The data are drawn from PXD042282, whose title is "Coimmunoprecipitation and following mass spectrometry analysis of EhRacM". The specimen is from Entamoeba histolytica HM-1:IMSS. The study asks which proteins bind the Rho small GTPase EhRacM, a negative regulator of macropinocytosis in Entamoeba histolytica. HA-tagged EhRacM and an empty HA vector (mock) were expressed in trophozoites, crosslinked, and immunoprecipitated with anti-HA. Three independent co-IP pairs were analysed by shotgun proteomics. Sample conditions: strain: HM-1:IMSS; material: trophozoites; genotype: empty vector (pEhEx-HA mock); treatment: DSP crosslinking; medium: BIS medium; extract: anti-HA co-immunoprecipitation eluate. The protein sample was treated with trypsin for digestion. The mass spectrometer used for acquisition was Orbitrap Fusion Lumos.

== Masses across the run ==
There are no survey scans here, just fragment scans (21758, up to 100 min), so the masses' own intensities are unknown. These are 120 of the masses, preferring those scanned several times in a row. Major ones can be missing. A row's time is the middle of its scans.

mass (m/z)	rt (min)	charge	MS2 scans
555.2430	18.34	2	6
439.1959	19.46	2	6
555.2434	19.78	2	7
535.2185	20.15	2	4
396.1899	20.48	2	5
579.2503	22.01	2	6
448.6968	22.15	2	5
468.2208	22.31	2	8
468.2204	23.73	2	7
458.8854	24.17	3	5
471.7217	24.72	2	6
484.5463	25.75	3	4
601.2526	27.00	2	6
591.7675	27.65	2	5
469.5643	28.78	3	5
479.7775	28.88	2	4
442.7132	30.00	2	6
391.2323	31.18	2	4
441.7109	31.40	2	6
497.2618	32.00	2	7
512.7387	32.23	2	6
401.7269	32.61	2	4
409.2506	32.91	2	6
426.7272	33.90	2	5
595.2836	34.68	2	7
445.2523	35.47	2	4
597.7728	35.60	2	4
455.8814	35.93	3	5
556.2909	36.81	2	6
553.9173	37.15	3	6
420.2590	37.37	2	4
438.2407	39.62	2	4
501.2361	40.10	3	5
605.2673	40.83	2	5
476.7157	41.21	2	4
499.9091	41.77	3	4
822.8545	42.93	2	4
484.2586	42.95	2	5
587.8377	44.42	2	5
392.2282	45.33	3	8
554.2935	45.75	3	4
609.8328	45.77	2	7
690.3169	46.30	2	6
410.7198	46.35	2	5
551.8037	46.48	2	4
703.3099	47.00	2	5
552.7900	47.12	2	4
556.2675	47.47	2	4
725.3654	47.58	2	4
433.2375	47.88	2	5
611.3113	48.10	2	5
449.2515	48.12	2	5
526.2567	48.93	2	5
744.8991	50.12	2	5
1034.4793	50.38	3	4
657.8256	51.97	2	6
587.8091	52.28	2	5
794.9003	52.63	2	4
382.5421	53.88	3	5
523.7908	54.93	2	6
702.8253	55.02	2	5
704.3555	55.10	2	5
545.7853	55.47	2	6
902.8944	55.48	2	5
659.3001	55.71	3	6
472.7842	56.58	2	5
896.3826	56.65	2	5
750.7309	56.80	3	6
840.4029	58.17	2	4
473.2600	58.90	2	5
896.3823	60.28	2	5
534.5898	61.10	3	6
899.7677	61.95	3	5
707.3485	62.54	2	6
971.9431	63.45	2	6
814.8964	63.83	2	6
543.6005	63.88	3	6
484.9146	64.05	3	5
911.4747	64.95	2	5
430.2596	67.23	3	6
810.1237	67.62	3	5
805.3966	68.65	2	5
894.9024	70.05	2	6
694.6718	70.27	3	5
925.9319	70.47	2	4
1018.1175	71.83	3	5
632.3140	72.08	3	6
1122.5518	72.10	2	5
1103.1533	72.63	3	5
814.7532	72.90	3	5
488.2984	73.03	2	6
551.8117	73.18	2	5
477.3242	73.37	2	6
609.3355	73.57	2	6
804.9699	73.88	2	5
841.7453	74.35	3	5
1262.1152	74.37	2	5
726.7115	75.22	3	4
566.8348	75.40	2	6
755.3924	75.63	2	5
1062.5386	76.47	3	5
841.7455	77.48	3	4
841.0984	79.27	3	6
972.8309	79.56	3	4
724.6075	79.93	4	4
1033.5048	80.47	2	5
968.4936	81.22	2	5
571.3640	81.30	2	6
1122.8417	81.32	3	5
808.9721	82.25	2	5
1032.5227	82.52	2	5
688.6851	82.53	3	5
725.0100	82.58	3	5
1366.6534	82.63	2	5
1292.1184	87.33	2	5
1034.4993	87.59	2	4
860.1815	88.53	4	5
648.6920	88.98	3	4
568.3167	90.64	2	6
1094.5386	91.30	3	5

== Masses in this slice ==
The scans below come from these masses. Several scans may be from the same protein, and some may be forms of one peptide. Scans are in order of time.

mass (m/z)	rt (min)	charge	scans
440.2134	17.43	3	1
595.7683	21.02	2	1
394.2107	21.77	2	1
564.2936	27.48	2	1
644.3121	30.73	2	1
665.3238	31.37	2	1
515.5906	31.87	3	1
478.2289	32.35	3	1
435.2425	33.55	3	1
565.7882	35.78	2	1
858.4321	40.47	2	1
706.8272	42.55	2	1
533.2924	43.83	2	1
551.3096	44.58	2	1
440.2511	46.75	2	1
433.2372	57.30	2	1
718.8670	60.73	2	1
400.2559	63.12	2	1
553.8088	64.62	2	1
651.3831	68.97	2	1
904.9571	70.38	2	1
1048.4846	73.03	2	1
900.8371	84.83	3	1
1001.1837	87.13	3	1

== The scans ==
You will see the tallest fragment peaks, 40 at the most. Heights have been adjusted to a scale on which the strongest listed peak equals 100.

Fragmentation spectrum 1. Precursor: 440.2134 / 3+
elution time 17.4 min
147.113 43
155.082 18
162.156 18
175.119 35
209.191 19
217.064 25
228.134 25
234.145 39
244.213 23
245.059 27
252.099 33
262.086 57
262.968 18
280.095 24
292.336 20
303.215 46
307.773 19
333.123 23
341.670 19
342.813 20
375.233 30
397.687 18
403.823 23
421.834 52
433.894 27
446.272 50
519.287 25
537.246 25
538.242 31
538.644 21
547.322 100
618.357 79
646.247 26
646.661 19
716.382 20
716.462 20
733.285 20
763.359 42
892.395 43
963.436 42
Peptide candidates: {"LNQAEDETDRK": "99%"}
What each peak is: y1 (147.11), b2 (228.13), y2 (303.22), y4 (519.29), y9-18^2 (537.25), y6 (763.36), y7 (892.40), y8 (963.44)

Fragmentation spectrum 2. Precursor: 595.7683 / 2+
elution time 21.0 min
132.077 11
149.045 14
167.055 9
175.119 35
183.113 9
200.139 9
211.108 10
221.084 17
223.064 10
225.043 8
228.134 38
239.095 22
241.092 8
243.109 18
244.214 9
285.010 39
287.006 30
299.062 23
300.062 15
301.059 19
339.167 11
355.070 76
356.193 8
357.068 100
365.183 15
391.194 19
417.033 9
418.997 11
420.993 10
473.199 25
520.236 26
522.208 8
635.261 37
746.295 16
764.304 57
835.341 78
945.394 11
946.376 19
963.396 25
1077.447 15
Against scan 1, this peptide measures about 128.10 Da lighter. Shared peaks include scan 1's b2. Shifted by that mass: that scan's y2 to 175.12 (y1 here), y4 to 391.19 (y3 here), y6 to 635.26 (y5 here), y7 to 764.30 (y6 here), y8 to 835.34 (y7 here).
Peptide candidates: {"LNQAEDETDR": "99%"}
What each peak is: y1 (175.12), a2 (200.14), b2-17 (211.11), b2 (228.13), int NQ (243.11), b3-17 (339.17), b3 (356.19), y3 (391.19), y8-18^2 (473.20), y4 (520.24), y5 (635.26), y6-18 (746.30), y6 (764.30), y7 (835.34), y8-18 (945.39), y8-17 (946.38), y8 (963.40), y9 (1077.45)

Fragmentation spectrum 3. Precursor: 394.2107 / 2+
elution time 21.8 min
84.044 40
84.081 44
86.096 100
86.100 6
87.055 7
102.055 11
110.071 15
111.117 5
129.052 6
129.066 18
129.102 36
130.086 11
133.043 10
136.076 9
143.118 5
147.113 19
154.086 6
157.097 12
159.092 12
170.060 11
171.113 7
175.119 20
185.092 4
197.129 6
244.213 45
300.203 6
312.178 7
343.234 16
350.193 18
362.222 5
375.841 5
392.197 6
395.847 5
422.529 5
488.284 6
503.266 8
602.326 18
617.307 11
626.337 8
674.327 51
Peptide candidates: {"LGNC[Carbamidomethyl]PVK": "99%"}
What each peak is: K-17 immonium (84.08), L/I immonium (86.10), N immonium (87.06), y1-18 (129.10), y1-17 (130.09), C(cam) immonium (133.04), a2 (143.12), y1 (147.11), b2 (171.11), y3 (343.23), y4 (503.27), y5 (617.31), y6 (674.33)

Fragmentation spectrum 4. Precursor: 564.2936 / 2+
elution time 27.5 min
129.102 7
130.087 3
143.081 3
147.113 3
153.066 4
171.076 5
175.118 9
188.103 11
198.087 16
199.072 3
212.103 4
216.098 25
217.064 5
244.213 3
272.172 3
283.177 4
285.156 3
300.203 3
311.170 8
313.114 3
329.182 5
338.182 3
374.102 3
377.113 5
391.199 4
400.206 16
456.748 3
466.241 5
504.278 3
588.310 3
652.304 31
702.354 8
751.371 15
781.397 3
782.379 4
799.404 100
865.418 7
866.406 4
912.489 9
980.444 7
Peptide candidates: {"NTLPNSQTPR": "99%"}
What each peak is: y1 (175.12), a2 (188.10), b2-18 (198.09), b2-17 (199.07), int PN (212.10), b2 (216.10), y2 (272.17), b3-18 (311.17), b3 (329.18), y7-18^2 (391.20), y7^2 (400.21), y8^2 (456.75), y5 (588.31), y6 (702.35), y7-18 (781.40), y7-17 (782.38), y7 (799.40), y8 (912.49)

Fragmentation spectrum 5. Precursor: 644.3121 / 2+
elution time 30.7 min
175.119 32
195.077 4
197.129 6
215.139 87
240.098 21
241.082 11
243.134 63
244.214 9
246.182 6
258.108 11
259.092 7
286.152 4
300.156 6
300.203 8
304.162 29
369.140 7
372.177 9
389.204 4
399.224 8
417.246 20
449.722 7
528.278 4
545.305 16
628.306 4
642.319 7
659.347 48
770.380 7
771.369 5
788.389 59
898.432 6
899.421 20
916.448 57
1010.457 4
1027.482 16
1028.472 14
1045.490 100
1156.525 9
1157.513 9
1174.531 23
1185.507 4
Peptide candidates: {"LEEQENQIER": "99%"}
What each peak is: y1 (175.12), a2 (215.14), int EQ-18 (240.10), int EE-18 (241.08), b2 (243.13), int EQ (258.11), int EE (259.09), y2-18 (286.15), y2 (304.16), b3 (372.18), y3 (417.25), y7-18^2 (449.72), y4-17 (528.28), y4 (545.31), y5-17 (642.32), y5 (659.35), y6-18 (770.38), y6-17 (771.37), y6 (788.39), y7-18 (898.43), y7-17 (899.42), y7 (916.45), y8-18 (1027.48), y8-17 (1028.47), y8 (1045.49), y9-18 (1156.53), y9-17 (1157.51), y9 (1174.53)

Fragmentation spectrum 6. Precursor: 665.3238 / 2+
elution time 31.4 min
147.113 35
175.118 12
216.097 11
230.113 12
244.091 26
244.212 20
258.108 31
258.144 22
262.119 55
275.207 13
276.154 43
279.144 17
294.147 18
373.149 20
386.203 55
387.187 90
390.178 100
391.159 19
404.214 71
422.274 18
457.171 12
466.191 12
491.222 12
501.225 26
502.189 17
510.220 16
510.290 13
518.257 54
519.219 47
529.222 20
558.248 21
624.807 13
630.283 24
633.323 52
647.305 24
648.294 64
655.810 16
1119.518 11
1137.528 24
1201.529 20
Peptide candidates: {"KSQESFISEM[Oxidation]K": "60%"}
What each peak is: y1 (147.11), y2 (294.15), y4 (510.22), precursor-64^2 (633.32), y10 (1201.53)

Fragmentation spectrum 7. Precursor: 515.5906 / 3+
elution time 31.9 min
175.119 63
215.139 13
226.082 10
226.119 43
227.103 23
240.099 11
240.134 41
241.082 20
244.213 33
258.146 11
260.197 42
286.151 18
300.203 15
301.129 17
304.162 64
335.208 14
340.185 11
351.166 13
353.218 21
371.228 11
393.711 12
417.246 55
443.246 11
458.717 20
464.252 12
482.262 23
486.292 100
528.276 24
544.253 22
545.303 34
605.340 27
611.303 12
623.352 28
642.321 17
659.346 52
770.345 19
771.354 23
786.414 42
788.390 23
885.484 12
Against scan 5, the neutral mass is about 257.14 Da heavier. Shared peaks include scan 5's y1, y2, y3, y4, y5 and y6.
Peptide candidates: {"EKLEEQENQIER": "99%"}
What each peak is: y1 (175.12), b2-18 (240.13), b2 (258.15), y2-18 (286.15), y2 (304.16), b3-18 (353.22), b3 (371.23), y3 (417.25), b4-18 (482.26), y4-17 (528.28), y4 (545.30), b5-18 (611.30), y5-17 (642.32), y5 (659.35), y6 (788.39)
Likely interfering peptide: GSVYHPEIK (2+), giving y2 (260.20), y4 (486.29), b5 (544.25), y5 (623.35), b7 (770.35), y6 (786.41), y7 (885.48)

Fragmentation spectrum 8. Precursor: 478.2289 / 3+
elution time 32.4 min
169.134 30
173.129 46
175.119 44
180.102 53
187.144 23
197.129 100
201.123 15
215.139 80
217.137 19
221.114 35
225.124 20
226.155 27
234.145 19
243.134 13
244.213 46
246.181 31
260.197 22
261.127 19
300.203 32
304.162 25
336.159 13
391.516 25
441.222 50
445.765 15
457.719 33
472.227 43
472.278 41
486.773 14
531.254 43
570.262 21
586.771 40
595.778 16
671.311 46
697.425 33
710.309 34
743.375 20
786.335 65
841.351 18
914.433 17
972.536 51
Peptide candidates: {"ELEFKDTEHER": "99%"}
What each peak is: y1 (175.12), a2 (215.14), y3^2 (221.11), b2-18 (225.12), b2 (243.13), y2 (304.16), y5^2 (336.16), y3 (441.22), y7^2 (457.72), precursor-18^3 (472.23), y8^2 (531.25), y4 (570.26), y9-18^2 (586.77), y9^2 (595.78), y5 (671.31), y6 (786.34), y7 (914.43)

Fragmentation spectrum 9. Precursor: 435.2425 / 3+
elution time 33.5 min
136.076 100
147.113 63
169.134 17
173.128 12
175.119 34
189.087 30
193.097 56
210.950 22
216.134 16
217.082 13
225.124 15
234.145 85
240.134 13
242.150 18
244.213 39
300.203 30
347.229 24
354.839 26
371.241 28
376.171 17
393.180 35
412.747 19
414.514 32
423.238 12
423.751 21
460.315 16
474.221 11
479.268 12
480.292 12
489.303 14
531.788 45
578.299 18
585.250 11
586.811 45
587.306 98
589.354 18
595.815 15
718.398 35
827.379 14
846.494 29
Peptide candidates: {"IQSEKEELLSK": "99%"}
What each peak is: y1 (147.11), int SE-28 (189.09), y2-18 (216.13), int SE (217.08), b2-17 (225.12), y2 (234.15), b2 (242.15), y3 (347.23), y7^2 (423.75), y4 (460.32), int SEKE (474.22), y8-18^2 (479.27), y9^2 (531.79), y10-18^2 (586.81), y10-17^2 (587.31), y5 (589.35), y10^2 (595.82), y6 (718.40), b7-17 (827.38), y7 (846.49)

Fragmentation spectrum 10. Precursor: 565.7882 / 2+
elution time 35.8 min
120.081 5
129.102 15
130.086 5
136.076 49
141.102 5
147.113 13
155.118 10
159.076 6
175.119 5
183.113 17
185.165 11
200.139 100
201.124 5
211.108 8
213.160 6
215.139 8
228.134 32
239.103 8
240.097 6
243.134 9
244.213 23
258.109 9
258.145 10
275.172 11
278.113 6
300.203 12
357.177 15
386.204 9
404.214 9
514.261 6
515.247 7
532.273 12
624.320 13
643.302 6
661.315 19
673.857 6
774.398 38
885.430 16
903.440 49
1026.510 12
Peptide candidates: {"NLELEQEQK": "99%"}
What each peak is: y1-18 (129.10), y1-17 (130.09), y1 (147.11), a2 (200.14), b2-17 (211.11), int LE-28 (215.14), b2 (228.13), int EQ-18 (240.10), int LE (243.13), int EQ (258.11), y2-17 (258.15), y2 (275.17), b3 (357.18), y3-18 (386.20), y3 (404.21), y4-18 (514.26), y4-17 (515.25), y4 (532.27), y5-18 (643.30), y5 (661.32), y6 (774.40), y7-18 (885.43), y7 (903.44)

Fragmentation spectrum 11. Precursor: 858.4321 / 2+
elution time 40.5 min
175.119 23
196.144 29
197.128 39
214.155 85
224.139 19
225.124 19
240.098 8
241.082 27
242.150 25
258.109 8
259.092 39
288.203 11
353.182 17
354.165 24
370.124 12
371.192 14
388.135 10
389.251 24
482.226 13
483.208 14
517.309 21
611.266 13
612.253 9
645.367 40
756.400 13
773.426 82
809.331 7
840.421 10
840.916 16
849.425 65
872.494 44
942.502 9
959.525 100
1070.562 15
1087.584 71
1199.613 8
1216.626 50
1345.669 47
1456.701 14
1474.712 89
Peptide candidates: {"QIEEEQSVQQQTLR": "99%"}
What each peak is: y1 (175.12), a2 (214.16), b2-18 (224.14), b2-17 (225.12), int EQ-18 (240.10), int EE-18 (241.08), b2 (242.15), int EQ (258.11), int EE (259.09), y2 (288.20), b3-18 (353.18), b3-17 (354.17), int EEE-18 (370.12), b3 (371.19), int EEE (388.14), y3 (389.25), b4-18 (482.23), b4-17 (483.21), y4 (517.31), b5-18 (611.27), b5-17 (612.25), y5 (645.37), y6-17 (756.40), y6 (773.43), precursor-18^2 (849.43), y7 (872.49), y8-17 (942.50), y8 (959.53), y9-17 (1070.56), y9 (1087.58), y10 (1216.63), y11 (1345.67), y12-18 (1456.70), y12 (1474.71)

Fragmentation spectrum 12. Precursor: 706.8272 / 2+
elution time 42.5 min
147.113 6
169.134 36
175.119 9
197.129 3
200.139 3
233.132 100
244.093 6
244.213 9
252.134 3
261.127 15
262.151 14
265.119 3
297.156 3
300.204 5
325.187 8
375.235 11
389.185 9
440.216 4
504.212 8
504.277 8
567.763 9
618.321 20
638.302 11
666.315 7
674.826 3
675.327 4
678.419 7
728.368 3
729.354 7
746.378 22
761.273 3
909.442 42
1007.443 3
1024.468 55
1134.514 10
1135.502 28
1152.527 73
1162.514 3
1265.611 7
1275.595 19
Peptide candidates: {"M[Oxidation]IQDYQNEISR": "99%"}
What each peak is: y1 (175.12), b2-64 (197.13), a2 (233.13), int QD (244.09), b2 (261.13), y2 (262.15), b3-64 (325.19), y3 (375.24), b3 (389.19), b4-64 (440.22), b4 (504.21), y4 (504.28), y9-18^2 (567.76), y5 (618.32), precursor-64^2 (674.83), precursor-64^2 isotope (675.33), y6-18 (728.37), y6-17 (729.35), y6 (746.38), y7 (909.44), y8-17 (1007.44), y8 (1024.47), y9-18 (1134.51), y9-17 (1135.50), y9 (1152.53), y10 (1265.61)

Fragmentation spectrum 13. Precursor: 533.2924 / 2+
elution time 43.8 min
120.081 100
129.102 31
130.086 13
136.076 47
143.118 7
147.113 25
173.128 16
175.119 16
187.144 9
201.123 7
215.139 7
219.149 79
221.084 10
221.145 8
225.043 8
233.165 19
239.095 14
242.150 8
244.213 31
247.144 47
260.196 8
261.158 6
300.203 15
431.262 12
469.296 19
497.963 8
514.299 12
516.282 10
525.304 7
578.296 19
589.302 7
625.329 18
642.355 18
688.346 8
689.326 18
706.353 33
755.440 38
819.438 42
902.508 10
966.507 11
Peptide candidates: {"VFIQM[Oxidation]GNIK": "99%"}
What each peak is: F immonium (120.08), y1-18 (129.10), y1-17 (130.09), y1 (147.11), a2 (219.15), int FI-28 (233.17), int IQ (242.15), b2 (247.14), y2 (260.20), int FI (261.16), y4 (431.26), y5-64 (514.30), y5 (578.30), y6-64 (642.36), y6-17 (689.33), y6 (706.35), y7-64 (755.44), y7 (819.44), y8-64 (902.51), y8 (966.51)

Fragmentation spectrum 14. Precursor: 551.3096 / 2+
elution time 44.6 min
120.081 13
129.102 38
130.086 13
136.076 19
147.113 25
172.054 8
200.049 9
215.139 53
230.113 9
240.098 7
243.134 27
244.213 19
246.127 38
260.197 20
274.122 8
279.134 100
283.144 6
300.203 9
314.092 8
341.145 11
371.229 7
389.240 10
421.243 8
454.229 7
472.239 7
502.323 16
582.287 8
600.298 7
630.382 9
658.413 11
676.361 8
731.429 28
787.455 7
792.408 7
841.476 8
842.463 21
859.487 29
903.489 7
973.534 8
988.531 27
Peptide candidates: {"IEQTQLELK": "99%"}
What each peak is: y1-18 (129.10), y1-17 (130.09), y1 (147.11), a2 (215.14), int QT (230.11), b2 (243.13), y2 (260.20), y3-18 (371.23), y3 (389.24), y7-18^2 (421.24), b4-18 (454.23), b4 (472.24), y4 (502.32), b5-18 (582.29), b5 (600.30), y5 (630.38), y6 (731.43), y7-18 (841.48), y7-17 (842.46), y7 (859.49), y8 (988.53)

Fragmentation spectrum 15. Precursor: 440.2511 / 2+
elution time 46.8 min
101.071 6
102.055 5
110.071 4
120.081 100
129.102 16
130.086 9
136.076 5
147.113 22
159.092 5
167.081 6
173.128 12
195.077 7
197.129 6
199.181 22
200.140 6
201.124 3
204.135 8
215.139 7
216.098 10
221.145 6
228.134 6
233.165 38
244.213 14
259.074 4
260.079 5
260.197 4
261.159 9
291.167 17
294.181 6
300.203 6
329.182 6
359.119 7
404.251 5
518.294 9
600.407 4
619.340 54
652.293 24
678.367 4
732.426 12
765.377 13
Peptide candidates: {"FLTNLSGK": "99%"}
What each peak is: F immonium (120.08), y1-18 (129.10), y1-17 (130.09), y1 (147.11), int LS-28 (173.13), int LT-18 (197.13), int NL-28 (200.14), int LS (201.12), y2 (204.14), int LT (215.14), int TN (216.10), int NL (228.13), a2 (233.17), b2 (261.16), y3 (291.17), int LTN (329.18), y4 (404.25), y5 (518.29), y6 (619.34), y7 (732.43)

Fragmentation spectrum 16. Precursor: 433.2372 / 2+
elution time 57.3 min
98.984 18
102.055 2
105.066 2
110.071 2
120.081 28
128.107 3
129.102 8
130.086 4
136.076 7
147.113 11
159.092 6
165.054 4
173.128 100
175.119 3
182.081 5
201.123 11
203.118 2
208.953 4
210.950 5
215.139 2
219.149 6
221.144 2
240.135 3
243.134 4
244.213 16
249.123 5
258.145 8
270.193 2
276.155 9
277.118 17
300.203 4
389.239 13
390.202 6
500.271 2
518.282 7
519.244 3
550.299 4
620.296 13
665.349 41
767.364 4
Peptide candidates: {"SIFELEK": "98%"}
What each peak is: E immonium (102.06), F immonium (120.08), y1-18 (129.10), y1-17 (130.09), y1 (147.11), a2 (173.13), b2 (201.12), int EL-28 (215.14), int EL (243.13), int FE-28 (249.12), y2-18 (258.15), y2 (276.16), int FE (277.12), y3 (389.24), int IFE (390.20), y4-18 (500.27), y4 (518.28), int FELE (519.24), y5 (665.35)

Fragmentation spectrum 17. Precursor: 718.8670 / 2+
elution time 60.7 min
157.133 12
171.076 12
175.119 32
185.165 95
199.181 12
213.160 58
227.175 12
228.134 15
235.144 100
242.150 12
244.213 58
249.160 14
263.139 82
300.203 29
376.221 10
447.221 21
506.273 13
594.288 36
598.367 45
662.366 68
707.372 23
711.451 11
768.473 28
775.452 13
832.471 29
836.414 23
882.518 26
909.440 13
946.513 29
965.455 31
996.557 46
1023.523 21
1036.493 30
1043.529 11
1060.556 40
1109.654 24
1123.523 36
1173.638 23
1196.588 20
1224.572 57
Peptide candidates: {"VLTSAEEIFNGEK": "99%"}
What each peak is: a2 (185.17), b2 (213.16), y4 (447.22), y5 (594.29), y6 (707.37), y7 (836.41), y8 (965.46), y9 (1036.49), y10 (1123.52), y11 (1224.57)

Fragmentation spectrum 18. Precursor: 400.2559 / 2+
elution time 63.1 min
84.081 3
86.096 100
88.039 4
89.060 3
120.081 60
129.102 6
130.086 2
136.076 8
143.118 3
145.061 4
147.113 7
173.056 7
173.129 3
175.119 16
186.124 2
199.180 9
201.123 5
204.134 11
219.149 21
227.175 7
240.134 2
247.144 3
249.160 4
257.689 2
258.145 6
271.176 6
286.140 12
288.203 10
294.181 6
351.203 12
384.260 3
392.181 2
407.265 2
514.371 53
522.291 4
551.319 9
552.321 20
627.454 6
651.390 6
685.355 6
Peptide candidates: {"DGLILIR": "85%"}
What each peak is: L/I immonium (86.10), a1 (88.04), a2 (145.06), b2 (173.06), y1 (175.12), int LI-28 (199.18), int LI (227.18), y4^2 (257.69), a3 (258.15), y2-17 (271.18), b3 (286.14), y2 (288.20), y3-17 (384.26), y4 (514.37), y5 (627.45)

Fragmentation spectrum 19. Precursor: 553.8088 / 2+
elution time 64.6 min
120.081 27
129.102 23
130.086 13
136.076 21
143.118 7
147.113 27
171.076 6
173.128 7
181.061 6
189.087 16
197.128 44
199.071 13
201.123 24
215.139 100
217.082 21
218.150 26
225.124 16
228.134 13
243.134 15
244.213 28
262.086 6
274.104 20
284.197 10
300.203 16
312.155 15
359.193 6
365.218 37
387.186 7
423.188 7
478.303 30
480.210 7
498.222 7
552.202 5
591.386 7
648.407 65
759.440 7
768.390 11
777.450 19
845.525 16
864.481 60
Peptide candidates: {"ELSEGILFAK": "99%"}
What each peak is: F immonium (120.08), y1-18 (129.10), y1-17 (130.09), y1 (147.11), int SE-28 (189.09), int SE-18 (199.07), y2-17 (201.12), a2 (215.14), int SE (217.08), y2 (218.15), b2-18 (225.12), b2 (243.13), int SEG (274.10), int GIL (284.20), b3-18 (312.16), y3 (365.22), int LSEG (387.19), y4 (478.30), b5-18 (498.22), y5 (591.39), y6 (648.41), y7-18 (759.44), y7 (777.45), y8 (864.48)

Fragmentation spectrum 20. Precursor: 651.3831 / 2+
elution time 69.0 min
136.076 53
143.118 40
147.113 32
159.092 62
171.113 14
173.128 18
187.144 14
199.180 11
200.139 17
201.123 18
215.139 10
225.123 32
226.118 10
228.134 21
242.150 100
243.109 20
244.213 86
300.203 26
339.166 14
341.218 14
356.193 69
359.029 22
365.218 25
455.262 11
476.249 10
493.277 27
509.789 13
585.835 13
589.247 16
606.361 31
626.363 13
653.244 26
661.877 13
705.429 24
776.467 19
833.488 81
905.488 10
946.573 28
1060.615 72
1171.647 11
Peptide candidates: {"IQNLGAVIQFAK": "99%"}
What each peak is: int LG-28 (143.12), y1 (147.11), int LG (171.11), y2-18 (200.14), y2-17 (201.12), b2-17 (225.12), int NL (228.13), b2 (242.15), int QN (243.11), b3-17 (339.17), int VIQ (341.22), b3 (356.19), y3 (365.22), y4-17 (476.25), y4 (493.28), y5 (606.36), y6 (705.43), y7 (776.47), y8 (833.49), y9 (946.57), y10 (1060.62), y11-17 (1171.65)

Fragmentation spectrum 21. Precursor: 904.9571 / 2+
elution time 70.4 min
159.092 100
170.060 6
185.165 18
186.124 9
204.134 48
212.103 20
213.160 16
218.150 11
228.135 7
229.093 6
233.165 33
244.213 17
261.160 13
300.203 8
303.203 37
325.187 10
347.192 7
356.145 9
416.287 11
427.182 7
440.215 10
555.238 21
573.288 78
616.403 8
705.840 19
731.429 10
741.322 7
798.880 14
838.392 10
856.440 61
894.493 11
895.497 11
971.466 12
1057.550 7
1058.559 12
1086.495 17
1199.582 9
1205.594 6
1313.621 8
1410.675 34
Peptide candidates: {"IVWPNLDDPSVPEEAK": "99%"}
What each peak is: W immonium (159.09), a2 (185.17), int PN (212.10), b2 (213.16), y2 (218.15), int NL (228.14), int PNL (325.19), y3 (347.19), int PEE (356.15), int PEEA (427.18), int PNLD (440.22), int PNLDD (555.24), y5 (573.29), y13^2 (705.84), y14^2 (798.88), y8 (856.44), y9 (971.47), y10 (1086.50), y11 (1199.58), y12 (1313.62), y13 (1410.68)

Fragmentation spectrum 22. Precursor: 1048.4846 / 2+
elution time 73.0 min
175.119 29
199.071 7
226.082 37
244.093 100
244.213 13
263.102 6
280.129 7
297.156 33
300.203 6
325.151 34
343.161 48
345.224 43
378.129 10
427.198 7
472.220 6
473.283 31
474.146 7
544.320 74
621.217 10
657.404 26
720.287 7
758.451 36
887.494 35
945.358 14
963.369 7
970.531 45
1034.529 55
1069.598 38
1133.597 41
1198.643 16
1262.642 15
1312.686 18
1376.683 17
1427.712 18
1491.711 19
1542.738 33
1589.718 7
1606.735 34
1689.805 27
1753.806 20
Peptide candidates: {"ENVFDDNEVM[Oxidation]ETIAQGIR": "99%"}
What each peak is: y1 (175.12), b2-18 (226.08), b2 (244.09), int FD (263.10), b3-18 (325.15), b3 (343.16), y3 (345.22), int FDD (378.13), b4-18 (472.22), y4 (473.28), int DDNE (474.15), y5 (544.32), y6 (657.40), b6 (720.29), y7 (758.45), y8 (887.49), b8-18 (945.36), b8 (963.37), y9-64 (970.53), y9 (1034.53), y10-64 (1069.60), y10 (1133.60), y11-64 (1198.64), y11 (1262.64), y12-64 (1312.69), y12 (1376.68), y13-64 (1427.71), y13 (1491.71), y14-64 (1542.74), y14-17 (1589.72), y14 (1606.74), y15-64 (1689.81), y15 (1753.81)

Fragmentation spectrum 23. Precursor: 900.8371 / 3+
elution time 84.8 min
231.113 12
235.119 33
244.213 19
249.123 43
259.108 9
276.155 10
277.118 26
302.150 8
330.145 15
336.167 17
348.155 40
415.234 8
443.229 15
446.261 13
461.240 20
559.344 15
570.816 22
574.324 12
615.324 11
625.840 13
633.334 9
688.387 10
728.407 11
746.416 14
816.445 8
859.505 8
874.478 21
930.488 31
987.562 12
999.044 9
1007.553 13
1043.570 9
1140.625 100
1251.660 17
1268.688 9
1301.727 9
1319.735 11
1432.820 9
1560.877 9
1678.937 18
Peptide candidates: {"EFALIIPHTPSLIQPINQELGIEK": "99%"}
What each peak is: int PH (235.12), a2 (249.12), b2-18 (259.11), y2 (276.16), b2 (277.12), b3-18 (330.15), int PHT (336.17), b3 (348.16), b4-18 (443.23), y4 (446.26), b4 (461.24), y5 (559.34), y10^2 (570.82), b5 (574.32), y11-18^2 (625.84), int PHTPSL (633.33), y6 (688.39), y7 (816.45), y8 (930.49), y18-17^2 (999.04), y18^2 (1007.55), y9 (1043.57), y10 (1140.63), y11-17 (1251.66), y11 (1268.69), b12-18 (1301.73), b12 (1319.74), b13 (1432.82), b14 (1560.88), y15 (1678.94)

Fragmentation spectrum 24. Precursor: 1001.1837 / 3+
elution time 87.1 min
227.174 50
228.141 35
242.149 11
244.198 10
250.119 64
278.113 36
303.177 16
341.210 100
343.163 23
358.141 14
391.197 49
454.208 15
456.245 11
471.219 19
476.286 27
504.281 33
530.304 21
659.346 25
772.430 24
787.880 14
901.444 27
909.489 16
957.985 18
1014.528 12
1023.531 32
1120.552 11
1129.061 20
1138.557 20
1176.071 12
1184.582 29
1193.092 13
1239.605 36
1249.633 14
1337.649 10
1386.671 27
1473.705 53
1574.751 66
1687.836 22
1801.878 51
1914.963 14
Peptide candidates: {"LINYLQNDLINLTSFTDNHLENIQR": "99%"}
What each peak is: b2 (227.17), int LQ (242.15), int NY-28 (250.12), int NY (278.11), y2 (303.18), int NDL (343.16), int INY (391.20), int NDLI (456.25), int LQND (471.22), a4 (476.29), b4 (504.28), y4 (530.30), y5 (659.35), y6 (772.43), y13^2 (787.88), y15^2 (901.44), y7 (909.49), y16^2 (957.99), y17^2 (1014.53), y8 (1023.53), y9-18 (1120.55), y19^2 (1129.06), y9 (1138.56), y20-17^2 (1184.58), y20^2 (1193.09), y10 (1239.61), y21^2 (1249.63), y11 (1386.67), y12 (1473.71), y13 (1574.75), y14 (1687.84), y15 (1801.88), y16 (1914.96)

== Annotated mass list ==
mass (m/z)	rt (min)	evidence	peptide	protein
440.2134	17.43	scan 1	LNQAEDETDRK	Cortexillin, putative (C4M741)
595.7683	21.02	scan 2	LNQAEDETDR	Cortexillin, putative (C4M741)
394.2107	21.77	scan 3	LGNC[Carbamidomethyl]PVK	Cortexillin, putative (C4M741)
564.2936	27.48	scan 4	NTLPNSQTPR	Cortexillin, putative (C4M741)
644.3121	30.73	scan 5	LEEQENQIER	Cortexillin, putative (C4M741)
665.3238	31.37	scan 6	KSQESFISEM[Oxidation]K (uncertain)	Cortexillin, putative (C4M741), if the peptide is right
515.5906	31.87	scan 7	EKLEEQENQIER	Cortexillin, putative (C4M741)
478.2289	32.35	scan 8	ELEFKDTEHER	Cortexillin, putative (C4M741)
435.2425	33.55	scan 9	IQSEKEELLSK	Cortexillin, putative (C4M741)
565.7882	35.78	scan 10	NLELEQEQK	Cortexillin, putative (C4M741)
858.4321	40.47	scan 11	QIEEEQSVQQQTLR	Cortexillin, putative (C4M741)
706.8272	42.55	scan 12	M[Oxidation]IQDYQNEISR	Cortexillin, putative (C4M741)
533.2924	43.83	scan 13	VFIQM[Oxidation]GNIK	Vacuolar sorting protein 26, putative (C4LYW0)
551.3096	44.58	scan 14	IEQTQLELK	Cortexillin, putative (C4M741)
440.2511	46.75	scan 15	FLTNLSGK	Cortexillin, putative (C4M741)
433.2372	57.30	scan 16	SIFELEK	Cortexillin, putative (C4M741)
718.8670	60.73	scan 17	VLTSAEEIFNGEK	Cortexillin, putative (C4M741)
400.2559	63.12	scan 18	DGLILIR	Cortexillin, putative (C4M741)
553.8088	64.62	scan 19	ELSEGILFAK	Cortexillin, putative (C4M741)
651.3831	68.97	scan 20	IQNLGAVIQFAK	Cortexillin, putative (C4M741)
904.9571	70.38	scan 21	IVWPNLDDPSVPEEAK	Cortexillin, putative (C4M741)
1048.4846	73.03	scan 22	ENVFDDNEVM[Oxidation]ETIAQGIR	Cortexillin, putative (C4M741)
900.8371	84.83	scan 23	EFALIIPHTPSLIQPINQELGIEK	Vacuolar sorting protein 26, putative (C4LYW0)
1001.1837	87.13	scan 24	LINYLQNDLINLTSFTDNHLENIQR	Cortexillin, putative (C4M741)

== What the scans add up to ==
- Scans 1, 2, 3, 4, 5, 7, 8, 9, 10, 11, 12, 14, 15, 16, 17, 18, 19, 20, 21, 22 and 24: 21 peptides of Cortexillin, putative (EHI_191900, C4M741). These scans cover residues 47-61, 77-88, 94-106, 122-128, 152-186, 227-244, 274-289, 356-365, 409-417, 422-433, 461-467, 488-496, 522-532, 586-599, 621-631, 660-670 and 693-703 of its 753 residues. Scan 6 may belong here too.
- Scans 13 and 23: 2 peptides of Vacuolar sorting protein 26, putative (EHI_010730, C4LYW0). These scans cover residues 52-60 and 147-170 of its 398 residues.